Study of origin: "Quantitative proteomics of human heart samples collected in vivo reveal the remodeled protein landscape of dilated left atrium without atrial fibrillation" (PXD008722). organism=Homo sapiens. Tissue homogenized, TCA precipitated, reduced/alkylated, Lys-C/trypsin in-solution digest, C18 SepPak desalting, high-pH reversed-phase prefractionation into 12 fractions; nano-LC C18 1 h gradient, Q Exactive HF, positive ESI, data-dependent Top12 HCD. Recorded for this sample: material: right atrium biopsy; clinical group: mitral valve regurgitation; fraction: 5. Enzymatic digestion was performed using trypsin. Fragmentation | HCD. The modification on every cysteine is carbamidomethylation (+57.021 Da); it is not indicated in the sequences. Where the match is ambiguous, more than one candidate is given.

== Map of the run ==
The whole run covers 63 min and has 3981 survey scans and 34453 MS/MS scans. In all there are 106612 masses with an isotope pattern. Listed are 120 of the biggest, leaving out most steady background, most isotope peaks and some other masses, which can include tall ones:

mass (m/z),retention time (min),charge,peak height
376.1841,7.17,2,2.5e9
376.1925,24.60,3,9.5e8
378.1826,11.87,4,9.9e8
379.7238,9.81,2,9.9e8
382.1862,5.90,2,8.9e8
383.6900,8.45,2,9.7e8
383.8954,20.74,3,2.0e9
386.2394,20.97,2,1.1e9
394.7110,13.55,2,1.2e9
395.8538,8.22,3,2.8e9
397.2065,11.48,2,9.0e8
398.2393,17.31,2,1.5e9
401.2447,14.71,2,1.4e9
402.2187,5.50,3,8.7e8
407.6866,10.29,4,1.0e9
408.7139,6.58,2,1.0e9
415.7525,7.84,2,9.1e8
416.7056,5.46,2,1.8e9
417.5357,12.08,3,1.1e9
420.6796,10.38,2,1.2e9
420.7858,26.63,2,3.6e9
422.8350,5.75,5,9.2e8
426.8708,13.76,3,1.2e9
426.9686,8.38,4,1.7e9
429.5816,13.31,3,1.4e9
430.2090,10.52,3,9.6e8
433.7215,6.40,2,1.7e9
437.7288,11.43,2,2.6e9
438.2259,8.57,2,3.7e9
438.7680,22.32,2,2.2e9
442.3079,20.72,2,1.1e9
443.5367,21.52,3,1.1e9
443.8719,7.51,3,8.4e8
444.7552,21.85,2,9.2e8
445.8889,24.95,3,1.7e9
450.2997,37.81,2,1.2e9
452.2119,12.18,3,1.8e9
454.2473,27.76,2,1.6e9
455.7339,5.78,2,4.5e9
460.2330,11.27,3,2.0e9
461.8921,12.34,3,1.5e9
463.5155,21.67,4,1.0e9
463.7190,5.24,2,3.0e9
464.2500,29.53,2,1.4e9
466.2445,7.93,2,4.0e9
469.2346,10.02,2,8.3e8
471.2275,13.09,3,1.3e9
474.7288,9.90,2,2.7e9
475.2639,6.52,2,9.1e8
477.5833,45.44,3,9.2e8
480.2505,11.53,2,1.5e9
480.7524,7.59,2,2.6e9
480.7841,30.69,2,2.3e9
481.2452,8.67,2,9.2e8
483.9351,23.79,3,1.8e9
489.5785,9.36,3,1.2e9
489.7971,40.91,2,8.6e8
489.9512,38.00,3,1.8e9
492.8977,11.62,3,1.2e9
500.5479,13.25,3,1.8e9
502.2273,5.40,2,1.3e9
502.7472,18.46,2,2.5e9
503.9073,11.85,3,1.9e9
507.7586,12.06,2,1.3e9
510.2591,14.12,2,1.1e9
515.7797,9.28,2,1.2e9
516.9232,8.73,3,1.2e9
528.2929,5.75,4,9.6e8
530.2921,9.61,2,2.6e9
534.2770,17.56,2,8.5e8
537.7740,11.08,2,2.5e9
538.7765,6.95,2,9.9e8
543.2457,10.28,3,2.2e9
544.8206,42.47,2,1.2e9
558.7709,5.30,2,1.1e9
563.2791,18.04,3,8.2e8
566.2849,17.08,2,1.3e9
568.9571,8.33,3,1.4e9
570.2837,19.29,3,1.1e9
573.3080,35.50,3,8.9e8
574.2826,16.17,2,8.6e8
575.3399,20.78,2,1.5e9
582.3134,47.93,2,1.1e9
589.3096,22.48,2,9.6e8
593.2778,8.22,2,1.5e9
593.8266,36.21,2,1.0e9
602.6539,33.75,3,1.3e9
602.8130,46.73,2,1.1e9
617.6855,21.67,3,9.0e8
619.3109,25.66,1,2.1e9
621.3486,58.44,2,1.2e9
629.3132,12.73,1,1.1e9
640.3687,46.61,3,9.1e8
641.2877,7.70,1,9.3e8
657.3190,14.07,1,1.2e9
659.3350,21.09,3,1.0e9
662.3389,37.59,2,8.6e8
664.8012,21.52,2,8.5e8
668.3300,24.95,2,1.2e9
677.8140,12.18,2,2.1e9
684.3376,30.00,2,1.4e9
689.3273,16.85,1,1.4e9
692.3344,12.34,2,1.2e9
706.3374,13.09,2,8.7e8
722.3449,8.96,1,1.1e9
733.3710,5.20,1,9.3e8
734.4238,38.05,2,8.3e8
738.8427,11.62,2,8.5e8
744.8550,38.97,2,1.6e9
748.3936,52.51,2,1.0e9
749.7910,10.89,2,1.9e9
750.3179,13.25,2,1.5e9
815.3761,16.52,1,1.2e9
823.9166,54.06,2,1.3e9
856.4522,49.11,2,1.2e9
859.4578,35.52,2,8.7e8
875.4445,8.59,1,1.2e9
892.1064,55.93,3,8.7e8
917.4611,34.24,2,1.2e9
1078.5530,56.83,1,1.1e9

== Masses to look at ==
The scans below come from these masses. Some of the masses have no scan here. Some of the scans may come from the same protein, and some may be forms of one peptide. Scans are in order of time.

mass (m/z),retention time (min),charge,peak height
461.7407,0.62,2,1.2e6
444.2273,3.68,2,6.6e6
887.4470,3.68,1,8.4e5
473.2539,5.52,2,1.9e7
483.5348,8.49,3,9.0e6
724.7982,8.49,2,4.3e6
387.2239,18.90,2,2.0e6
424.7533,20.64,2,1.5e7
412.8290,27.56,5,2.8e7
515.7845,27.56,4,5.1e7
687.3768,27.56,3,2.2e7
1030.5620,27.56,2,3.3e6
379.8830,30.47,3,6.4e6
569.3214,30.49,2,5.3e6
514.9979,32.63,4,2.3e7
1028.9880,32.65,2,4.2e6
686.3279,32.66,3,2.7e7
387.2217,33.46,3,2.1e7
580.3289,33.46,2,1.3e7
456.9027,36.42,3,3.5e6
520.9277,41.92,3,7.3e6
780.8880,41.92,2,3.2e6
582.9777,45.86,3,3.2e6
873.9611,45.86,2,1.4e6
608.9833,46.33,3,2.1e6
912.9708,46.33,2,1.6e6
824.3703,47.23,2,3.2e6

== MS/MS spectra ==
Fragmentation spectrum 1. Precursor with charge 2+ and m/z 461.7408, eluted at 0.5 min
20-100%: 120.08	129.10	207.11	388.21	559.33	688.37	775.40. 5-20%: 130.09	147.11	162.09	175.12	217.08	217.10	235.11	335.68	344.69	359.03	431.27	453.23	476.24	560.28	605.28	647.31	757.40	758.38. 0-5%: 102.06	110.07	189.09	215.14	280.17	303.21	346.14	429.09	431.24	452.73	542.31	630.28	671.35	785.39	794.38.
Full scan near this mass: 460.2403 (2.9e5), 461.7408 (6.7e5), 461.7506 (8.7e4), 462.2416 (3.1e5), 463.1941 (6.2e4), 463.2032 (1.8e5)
Proposed sequence: FSEQQRK 0.99
From: Latent-transforming growth factor beta-binding protein 1 (LTBP1, Q14766)
Ions assigned: 102.06 (E immonium), 120.08 (F immonium), 129.10 (y1-18), 130.09 (y1-17), 147.11 (y1), 189.09 (SE-28 internal), 207.11 (a2), 217.08 (SE internal), 217.10 (b2-18), 235.11 (b2), 280.17 (y4(2+)), 303.21 (y2), 335.68 (y5-18(2+)), 344.69 (y5(2+)), 346.14 (b3-18), 388.21 (y6(2+)), 431.27 (y3), 452.73 (prec-18(2+)), 453.23 (prec-17(2+)), 542.31 (y4-17), 559.33 (y4), 671.35 (y5-17), 688.37 (y5), 757.40 (y6-18), 758.38 (y6-17), 775.40 (y6)

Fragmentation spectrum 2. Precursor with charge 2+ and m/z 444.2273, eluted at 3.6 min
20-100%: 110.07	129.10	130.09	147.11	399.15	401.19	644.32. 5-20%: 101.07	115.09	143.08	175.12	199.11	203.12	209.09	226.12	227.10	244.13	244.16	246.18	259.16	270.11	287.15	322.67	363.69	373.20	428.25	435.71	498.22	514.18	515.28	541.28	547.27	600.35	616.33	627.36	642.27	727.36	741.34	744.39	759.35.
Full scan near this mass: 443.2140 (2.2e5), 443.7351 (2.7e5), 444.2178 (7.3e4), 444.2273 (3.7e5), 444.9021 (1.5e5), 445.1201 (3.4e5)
Proposed sequence: KDPGN(deam)EVK 0.90
From: Enoyl-CoA delta isomerase 2 (ECI2, O75521)
Ions assigned: 129.10 (y1-18), 130.09 (y1-17), 147.11 (y1), 226.12 (b2-18), 227.10 (b2-17), 244.13 (b2), 246.18 (y2), 270.11 (DPG internal), 322.67 (y6(2+)), 399.15 (PGN(deam)E internal), 435.71 (prec-17(2+)), 498.22 (PGN(deam)EV internal), 547.27 (y5), 642.27 (b6), 644.32 (y6), 741.34 (b7), 759.35 (y7)

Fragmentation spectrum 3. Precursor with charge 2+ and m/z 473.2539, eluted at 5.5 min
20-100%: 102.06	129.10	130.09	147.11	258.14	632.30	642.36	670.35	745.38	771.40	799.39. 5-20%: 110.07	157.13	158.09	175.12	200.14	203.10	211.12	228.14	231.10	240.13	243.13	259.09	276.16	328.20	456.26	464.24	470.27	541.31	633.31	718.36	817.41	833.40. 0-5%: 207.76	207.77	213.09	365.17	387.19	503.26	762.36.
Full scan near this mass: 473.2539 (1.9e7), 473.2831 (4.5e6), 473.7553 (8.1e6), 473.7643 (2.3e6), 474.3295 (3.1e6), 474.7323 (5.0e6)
Proposed sequence: ARIEAEEK 0.99
From: Caldesmon (CALD1, Q05682)
Ions assigned: 102.06 (E immonium), 129.10 (y1-18), 130.09 (y1-17), 147.11 (y1), 211.12 (b2-17), 228.14 (b2), 231.10 (EE-28 internal), 243.13 (IE internal), 258.14 (y2-18), 259.09 (EE internal), 276.16 (y2), 387.19 (y3-18), 470.27 (b4), 541.31 (b5), 642.36 (a6), 670.35 (b6), 718.36 (y6), 771.40 (a7), 799.39 (b7)

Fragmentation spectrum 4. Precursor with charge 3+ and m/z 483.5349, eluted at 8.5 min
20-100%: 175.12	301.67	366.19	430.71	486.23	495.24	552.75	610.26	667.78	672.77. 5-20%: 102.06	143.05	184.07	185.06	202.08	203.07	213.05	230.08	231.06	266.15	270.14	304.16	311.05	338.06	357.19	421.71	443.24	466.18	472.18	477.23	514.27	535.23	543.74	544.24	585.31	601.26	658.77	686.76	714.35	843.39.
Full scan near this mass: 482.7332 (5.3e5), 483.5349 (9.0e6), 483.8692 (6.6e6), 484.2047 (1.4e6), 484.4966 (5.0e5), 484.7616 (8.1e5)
Proposed sequence: NDDDEEEAARER 0.99
From: Caldesmon (CALD1, Q05682)
Ions assigned: 102.06 (E immonium), 175.12 (y1), 202.08 (a2), 203.07 (DD-28 internal), 213.05 (b2-17), 230.08 (b2), 231.06 (DD internal), 266.15 (y4(2+)), 301.67 (y5(2+)), 304.16 (y2), 357.19 (y6-18(2+)), 366.19 (y6(2+)), 421.71 (y7-18(2+)), 430.71 (y7(2+)), 443.24 (y3-17), 486.23 (y8-18(2+)), 495.24 (y8(2+)), 514.27 (y4-17), 543.74 (y9-18(2+)), 544.24 (y9-17(2+)), 552.75 (y9(2+)), 585.31 (y5-17), 601.26 (y10-18(2+)), 610.26 (y10(2+)), 658.77 (y11-18(2+)), 667.78 (y11(2+)), 714.35 (y6-17), 843.39 (y7-17)

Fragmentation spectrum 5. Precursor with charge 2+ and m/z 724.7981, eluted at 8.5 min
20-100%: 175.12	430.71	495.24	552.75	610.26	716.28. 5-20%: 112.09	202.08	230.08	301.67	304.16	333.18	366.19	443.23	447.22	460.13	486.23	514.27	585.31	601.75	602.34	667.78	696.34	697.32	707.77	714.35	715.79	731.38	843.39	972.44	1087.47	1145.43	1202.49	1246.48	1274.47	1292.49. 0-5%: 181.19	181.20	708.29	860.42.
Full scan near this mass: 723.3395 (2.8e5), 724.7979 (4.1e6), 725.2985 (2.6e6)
The same neutral mass as scan 4, at another charge and at about the same time. The peaks in common include scan 4's y1, y2, y6(2+), y7(2+), y8(2+), y9(2+), y10(2+) and y11(2+).
Proposed sequence: NDDDEEEAARER 0.99
From: Caldesmon (CALD1, Q05682)
Ions assigned: 112.09 (R-17 immonium), 175.12 (y1), 202.08 (a2), 230.08 (b2), 304.16 (y2), 366.19 (y6(2+)), 430.71 (y7(2+)), 443.23 (y3-17), 460.13 (b4), 486.23 (y8-18(2+)), 495.24 (y8(2+)), 514.27 (y4-17), 552.75 (y9(2+)), 585.31 (y5-17), 601.75 (y10-17(2+)), 602.34 (y5), 610.26 (y10(2+)), 667.78 (y11(2+)), 714.35 (y6-17), 715.79 (prec-18(2+)), 716.28 (prec-17(2+)), 731.38 (y6), 843.39 (y7-17), 860.42 (y7), 972.44 (y8-17), 1087.47 (y9-17), 1145.43 (b10), 1202.49 (y10-17), 1246.48 (a11), 1274.47 (b11)

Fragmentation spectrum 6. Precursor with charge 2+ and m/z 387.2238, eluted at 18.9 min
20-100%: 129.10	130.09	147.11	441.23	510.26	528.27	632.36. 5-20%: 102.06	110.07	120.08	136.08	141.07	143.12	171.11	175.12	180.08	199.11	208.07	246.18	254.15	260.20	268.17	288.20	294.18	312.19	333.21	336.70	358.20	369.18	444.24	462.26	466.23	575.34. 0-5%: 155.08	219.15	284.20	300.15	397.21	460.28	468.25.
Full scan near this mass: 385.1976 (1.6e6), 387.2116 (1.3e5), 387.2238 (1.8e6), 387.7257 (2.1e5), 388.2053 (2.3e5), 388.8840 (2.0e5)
Proposed sequence: IPTESVK 0.80; or PTESLVK 0.05
From: Protein O-mannosyl-transferase TMTC3 (TMTC3, Q6ZXV5), if the peptide is right
Ions assigned for the leading candidate: 102.06 (E immonium), 129.10 (y1-18), 130.09 (y1-17), 147.11 (y1), 171.11 (PT-28 internal), 199.11 (PT internal), 246.18 (y2), 284.20 (a3), 294.18 (b3-18), 312.19 (b3), 333.21 (y3), 441.23 (b4), 444.24 (y4-18), 462.26 (y4), 510.26 (b5-18), 528.27 (b5)

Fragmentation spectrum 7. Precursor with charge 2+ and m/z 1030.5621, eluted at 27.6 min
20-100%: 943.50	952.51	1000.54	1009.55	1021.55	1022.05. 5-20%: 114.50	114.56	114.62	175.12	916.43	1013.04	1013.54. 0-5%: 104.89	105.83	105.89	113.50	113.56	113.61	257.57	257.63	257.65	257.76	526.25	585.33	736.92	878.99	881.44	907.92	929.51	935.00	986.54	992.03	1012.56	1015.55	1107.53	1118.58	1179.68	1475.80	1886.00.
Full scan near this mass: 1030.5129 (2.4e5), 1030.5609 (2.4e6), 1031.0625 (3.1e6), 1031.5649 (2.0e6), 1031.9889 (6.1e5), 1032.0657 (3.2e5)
Proposed sequence: LWSNSHRPELVRPALER 0.90
From: Aldo-keto reductase family 1 member C2 (AKR1C2, P52895)
Ions assigned: 175.12 (y1), 585.33 (y5), 736.92 (y12(2+)), 878.99 (b15(2+)), 881.44 (b7), 935.00 (b16-17(2+)), 943.50 (b16(2+)), 1021.55 (prec-18(2+)), 1022.05 (prec-17(2+)), 1107.53 (b9), 1179.68 (y10), 1475.80 (b12), 1886.00 (b16)

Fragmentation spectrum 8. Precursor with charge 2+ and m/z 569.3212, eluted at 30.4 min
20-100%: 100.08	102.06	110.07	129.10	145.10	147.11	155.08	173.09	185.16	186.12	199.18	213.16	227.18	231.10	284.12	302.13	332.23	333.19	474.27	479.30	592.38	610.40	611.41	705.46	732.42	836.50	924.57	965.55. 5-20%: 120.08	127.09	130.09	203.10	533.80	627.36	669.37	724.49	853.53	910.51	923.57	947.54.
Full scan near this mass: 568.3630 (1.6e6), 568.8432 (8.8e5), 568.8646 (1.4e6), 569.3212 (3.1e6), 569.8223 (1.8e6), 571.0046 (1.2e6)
Proposed sequence: ATEMLIFGKK 0.99
From: Enoyl-CoA delta isomerase 2 (ECI2, O75521)
Ions assigned: 102.06 (E immonium), 120.08 (F immonium), 129.10 (y1-18), 130.09 (y1-17), 145.10 (a2), 147.11 (y1), 155.08 (b2-18), 173.09 (b2), 186.12 (GK internal), 199.18 (LI-28 internal), 203.10 (TE-28 internal), 227.18 (LI internal), 231.10 (TE internal), 284.12 (b3-18), 302.13 (b3), 332.23 (y3), 333.19 (FGK internal), 474.27 (y8-18(2+)), 479.30 (y4), 533.80 (y9(2+)), 592.38 (y5), 705.46 (y6), 836.50 (y7), 947.54 (y8-18), 965.55 (y8)

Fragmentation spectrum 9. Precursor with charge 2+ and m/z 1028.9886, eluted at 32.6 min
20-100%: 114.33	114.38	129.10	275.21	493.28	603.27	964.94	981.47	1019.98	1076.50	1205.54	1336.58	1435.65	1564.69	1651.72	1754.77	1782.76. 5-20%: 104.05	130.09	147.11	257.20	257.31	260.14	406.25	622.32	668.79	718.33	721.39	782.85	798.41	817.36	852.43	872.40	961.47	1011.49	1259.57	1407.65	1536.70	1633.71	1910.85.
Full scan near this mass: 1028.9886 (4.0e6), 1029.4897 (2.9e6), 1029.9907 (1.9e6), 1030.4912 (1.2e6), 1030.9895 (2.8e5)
Proposed sequence: LAEQAERYDEMVESMKK 0.99
From: 14-3-3 protein epsilon (YWHAE, P62258)
Ions assigned: 104.05 (M immonium), 129.10 (y1-18), 130.09 (y1-17), 147.11 (y1), 257.20 (y2-18), 260.14 (MK internal), 275.21 (y2), 406.25 (y3), 493.28 (y4), 603.27 (b10(2+)), 622.32 (y5), 668.79 (b11(2+)), 718.33 (b12(2+)), 721.39 (y6), 782.85 (b13(2+)), 798.41 (b7), 817.36 (b14-18(2+)), 852.43 (y7), 872.40 (y14(2+)), 961.47 (b8), 981.47 (y8), 1019.98 (prec-18(2+)), 1076.50 (b9), 1205.54 (b10), 1259.57 (y10), 1336.58 (b11), 1407.65 (a12), 1435.65 (b12), 1536.70 (a13), 1564.69 (b13), 1633.71 (b14-18), 1651.72 (b14), 1754.77 (a15), 1782.76 (b15), 1910.85 (b16)

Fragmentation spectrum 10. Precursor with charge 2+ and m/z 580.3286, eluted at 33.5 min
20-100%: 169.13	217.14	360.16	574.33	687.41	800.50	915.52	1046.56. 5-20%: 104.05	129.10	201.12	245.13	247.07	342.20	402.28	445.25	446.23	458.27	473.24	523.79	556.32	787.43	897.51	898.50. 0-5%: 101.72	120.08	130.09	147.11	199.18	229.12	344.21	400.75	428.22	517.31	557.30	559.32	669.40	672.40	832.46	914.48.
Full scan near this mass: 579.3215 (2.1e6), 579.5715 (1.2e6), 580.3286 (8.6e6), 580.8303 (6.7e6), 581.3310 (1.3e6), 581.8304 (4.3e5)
Proposed sequence: IMDLLGDRVK 0.99
From: Amine oxidase [flavin-containing] B (MAOB, P27338)
Ions assigned: 104.05 (M immonium), 129.10 (y1-18), 130.09 (y1-17), 147.11 (y1), 201.12 (DL-28 internal), 217.14 (a2), 229.12 (DL internal), 245.13 (b2), 247.07 (MD internal), 342.20 (DLL internal), 344.21 (y6(2+)), 360.16 (b3), 400.75 (y7(2+)), 402.28 (y3), 428.22 (GDRV internal), 445.25 (a4), 458.27 (y8(2+)), 473.24 (b4), 517.31 (y4), 523.79 (y9(2+)), 556.32 (y5-18), 557.30 (y5-17), 574.33 (y5), 669.40 (y6-18), 687.41 (y6), 800.50 (y7), 897.51 (y8-18), 898.50 (y8-17), 914.48 (b8), 915.52 (y8), 1046.56 (y9)

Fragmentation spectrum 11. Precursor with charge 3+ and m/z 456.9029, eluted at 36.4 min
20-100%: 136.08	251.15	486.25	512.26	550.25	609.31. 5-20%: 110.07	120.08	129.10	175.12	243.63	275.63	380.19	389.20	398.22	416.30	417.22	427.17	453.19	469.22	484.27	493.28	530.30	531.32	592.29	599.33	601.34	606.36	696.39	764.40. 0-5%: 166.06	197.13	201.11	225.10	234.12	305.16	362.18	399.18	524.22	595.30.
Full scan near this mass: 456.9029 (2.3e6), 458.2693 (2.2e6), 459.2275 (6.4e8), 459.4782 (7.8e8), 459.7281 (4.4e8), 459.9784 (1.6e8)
Proposed sequence: IHFNPPLPMM(ox)R 0.50; or IHFNPPLPM(ox)MR 0.45
From: Amine oxidase [flavin-containing] B (MAOB, P27338)
Ions assigned for the leading candidate: 110.07 (H immonium), 120.08 (F immonium), 175.12 (y1), 243.63 (y4-64(2+)), 251.15 (b2), 275.63 (y4(2+)), 305.16 (b5(2+)), 389.20 (y3-64), 398.22 (b3), 399.18 (HFN internal), 453.19 (y3), 484.27 (a4), 486.25 (y4-64), 512.26 (b4), 550.25 (y4), 592.29 (b5-17), 599.33 (y5-64), 609.31 (b5), 696.39 (y6-64)

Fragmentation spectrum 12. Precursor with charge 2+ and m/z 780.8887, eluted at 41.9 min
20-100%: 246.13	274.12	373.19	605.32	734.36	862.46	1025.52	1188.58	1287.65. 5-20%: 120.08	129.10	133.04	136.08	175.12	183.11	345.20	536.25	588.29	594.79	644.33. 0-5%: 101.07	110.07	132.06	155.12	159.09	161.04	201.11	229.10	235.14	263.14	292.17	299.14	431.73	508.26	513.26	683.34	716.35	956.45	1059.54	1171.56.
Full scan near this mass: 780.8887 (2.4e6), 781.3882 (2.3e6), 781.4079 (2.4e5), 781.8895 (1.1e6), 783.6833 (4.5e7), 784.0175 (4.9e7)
Proposed sequence: CIVYYKEPFWR 0.99
From: Amine oxidase [flavin-containing] B (MAOB, P27338)
Ions assigned: 120.08 (F immonium), 133.04 (a1), 136.08 (Y immonium), 159.09 (W immonium), 175.12 (y1), 235.14 (VY-28 internal), 246.13 (a2), 263.14 (VY internal), 274.12 (b2), 292.17 (YK internal), 345.20 (a3), 373.19 (b3), 431.73 (y6(2+)), 508.26 (a4), 513.26 (y7(2+)), 536.25 (b4), 588.29 (y4-17), 594.79 (y8(2+)), 605.32 (y4), 644.33 (y9(2+)), 716.35 (y5-18), 734.36 (y5), 862.46 (y6), 956.45 (b7), 1025.52 (y7), 1171.56 (y8-17), 1188.58 (y8), 1287.65 (y9)

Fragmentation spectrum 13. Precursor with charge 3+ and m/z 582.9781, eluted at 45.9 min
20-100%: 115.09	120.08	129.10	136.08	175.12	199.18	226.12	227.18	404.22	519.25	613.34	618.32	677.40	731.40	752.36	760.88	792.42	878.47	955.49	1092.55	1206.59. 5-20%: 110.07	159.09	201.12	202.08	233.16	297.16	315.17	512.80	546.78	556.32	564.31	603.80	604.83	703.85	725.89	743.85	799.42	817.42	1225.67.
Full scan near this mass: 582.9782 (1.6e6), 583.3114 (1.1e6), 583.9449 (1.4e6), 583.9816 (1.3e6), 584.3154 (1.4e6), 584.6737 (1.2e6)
Proposed sequence: LINSINHYDLFIER 0.99
From: Cytosolic 5'-nucleotidase 1A (NT5C1A, Q9BXI3)
Ions assigned: 110.07 (H immonium), 120.08 (F immonium), 136.08 (Y immonium), 175.12 (y1), 199.18 (a2), 201.12 (SI internal), 202.08 (NS internal), 227.18 (b2), 297.16 (INS-18 internal), 315.17 (INS internal), 546.78 (y8(2+)), 564.31 (y4), 603.80 (y9(2+)), 677.40 (y5), 703.85 (y11(2+)), 752.36 (y12-17(2+)), 760.88 (y12(2+)), 817.42 (y13(2+)), 1092.55 (y8), 1206.59 (y9)

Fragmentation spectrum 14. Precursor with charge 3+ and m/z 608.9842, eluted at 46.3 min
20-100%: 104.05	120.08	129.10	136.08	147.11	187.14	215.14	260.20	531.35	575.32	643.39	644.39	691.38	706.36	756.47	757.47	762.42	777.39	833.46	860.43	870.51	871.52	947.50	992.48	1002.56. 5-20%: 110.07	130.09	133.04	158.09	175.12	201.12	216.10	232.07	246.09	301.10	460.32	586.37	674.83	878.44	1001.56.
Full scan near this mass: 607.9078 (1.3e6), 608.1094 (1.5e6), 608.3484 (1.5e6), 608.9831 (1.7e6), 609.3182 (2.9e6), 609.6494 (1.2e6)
Proposed sequence: KLAFDMATNAACASLLK 0.99
From: Osteoclast-stimulating factor 1 (OSTF1, Q92882)
Ions assigned: 104.05 (M immonium), 120.08 (F immonium), 129.10 (y1-18), 130.09 (y1-17), 133.04 (C(cam) immonium), 147.11 (y1), 187.14 (y3(2+)), 201.12 (SL internal), 216.10 (TN internal), 232.07 (AC internal), 260.20 (y2), 460.32 (y4), 531.35 (y5), 575.32 (b5), 691.38 (y6), 706.36 (b6), 762.42 (y7), 777.39 (b7), 833.46 (y8), 860.43 (b8-18), 878.44 (b8), 947.50 (y9), 992.48 (b9)

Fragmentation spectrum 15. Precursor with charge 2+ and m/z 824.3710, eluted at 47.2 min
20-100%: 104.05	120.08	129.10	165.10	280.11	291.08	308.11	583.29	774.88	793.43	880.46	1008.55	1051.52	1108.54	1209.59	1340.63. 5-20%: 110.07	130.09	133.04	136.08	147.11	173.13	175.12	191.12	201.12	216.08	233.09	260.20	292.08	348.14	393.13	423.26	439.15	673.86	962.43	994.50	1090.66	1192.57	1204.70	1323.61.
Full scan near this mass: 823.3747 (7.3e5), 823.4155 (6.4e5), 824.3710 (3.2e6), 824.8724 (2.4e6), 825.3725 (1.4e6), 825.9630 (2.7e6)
Proposed sequence: FCMTGGNSPICYLK 0.99
From: Cytosolic 5'-nucleotidase 1A (NT5C1A, Q9BXI3)
Ions assigned: 104.05 (M immonium), 120.08 (F immonium), 129.10 (y1-18), 130.09 (y1-17), 133.04 (C(cam) immonium), 136.08 (Y immonium), 147.11 (y1), 233.09 (MT internal), 260.20 (y2), 280.11 (a2), 292.08 (CM internal), 308.11 (b2), 393.13 (CMT internal), 423.26 (y3), 439.15 (b3), 583.29 (y4), 793.43 (y6), 880.46 (y7), 994.50 (y8), 1051.52 (y9), 1108.54 (y10), 1192.57 (y11-17), 1209.59 (y11), 1323.61 (y12-17), 1340.63 (y12)

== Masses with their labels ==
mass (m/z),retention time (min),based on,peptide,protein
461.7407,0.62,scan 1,FSEQQRK,LTBP1
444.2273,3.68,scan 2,KDPGN(deam)EVK,ECI2
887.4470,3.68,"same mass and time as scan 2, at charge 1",KDPGN(deam)EVK,ECI2
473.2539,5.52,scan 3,ARIEAEEK,CALD1
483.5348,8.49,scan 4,NDDDEEEAARER,CALD1
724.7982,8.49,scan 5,NDDDEEEAARER,CALD1
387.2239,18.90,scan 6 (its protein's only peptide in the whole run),IPTESVK (uncertain),"TMTC3, if the peptide is right (rests on one peptide)"
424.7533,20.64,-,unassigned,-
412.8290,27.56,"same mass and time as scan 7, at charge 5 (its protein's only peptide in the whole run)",LWSNSHRPELVRPALER,AKR1C2 (rests on one peptide)
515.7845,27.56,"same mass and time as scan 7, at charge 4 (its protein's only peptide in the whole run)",LWSNSHRPELVRPALER,AKR1C2 (rests on one peptide)
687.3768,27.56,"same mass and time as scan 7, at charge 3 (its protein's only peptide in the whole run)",LWSNSHRPELVRPALER,AKR1C2 (rests on one peptide)
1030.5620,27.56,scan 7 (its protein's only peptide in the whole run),LWSNSHRPELVRPALER,AKR1C2 (rests on one peptide)
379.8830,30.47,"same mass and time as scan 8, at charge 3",ATEMLIFGKK,ECI2
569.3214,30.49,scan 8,ATEMLIFGKK,ECI2
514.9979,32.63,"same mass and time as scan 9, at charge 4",LAEQAERYDEMVESMKK,YWHAE
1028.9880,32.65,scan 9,LAEQAERYDEMVESMKK,YWHAE
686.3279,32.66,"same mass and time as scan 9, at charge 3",LAEQAERYDEMVESMKK,YWHAE
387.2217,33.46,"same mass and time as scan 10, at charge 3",IMDLLGDRVK,MAOB
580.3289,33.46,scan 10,IMDLLGDRVK,MAOB
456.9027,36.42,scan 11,IHFNPPLPMM(ox)R (site uncertain),MAOB
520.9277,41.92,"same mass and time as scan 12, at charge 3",CIVYYKEPFWR,MAOB
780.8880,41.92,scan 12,CIVYYKEPFWR,MAOB
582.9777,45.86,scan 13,LINSINHYDLFIER,NT5C1A
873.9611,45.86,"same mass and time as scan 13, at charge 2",LINSINHYDLFIER,NT5C1A
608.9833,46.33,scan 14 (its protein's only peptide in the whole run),KLAFDMATNAACASLLK,OSTF1 (rests on one peptide)
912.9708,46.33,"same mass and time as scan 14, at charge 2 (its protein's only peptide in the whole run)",KLAFDMATNAACASLLK,OSTF1 (rests on one peptide)
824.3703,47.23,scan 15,FCMTGGNSPICYLK,NT5C1A

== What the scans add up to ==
- Scans 2 and 8: 2 peptides of Enoyl-CoA delta isomerase 2 (ECI2, O75521). These scans cover residues 55-62 and 296-305 of its 394 residues.
- Scans 3, 4 and 5: 2 peptides of Caldesmon (CALD1, Q05682). These scans cover residues 30-41 and 293-300 of its 793 residues.
- Scans 10, 11 and 12: 3 peptides of Amine oxidase [flavin-containing] B (MAOB, P27338). These scans cover residues 221-230, 272-282 and 297-307 of its 520 residues.
- Scans 13 and 15: 2 peptides of Cytosolic 5'-nucleotidase 1A (NT5C1A, Q9BXI3). These scans cover residues 137-164 of its 368 residues.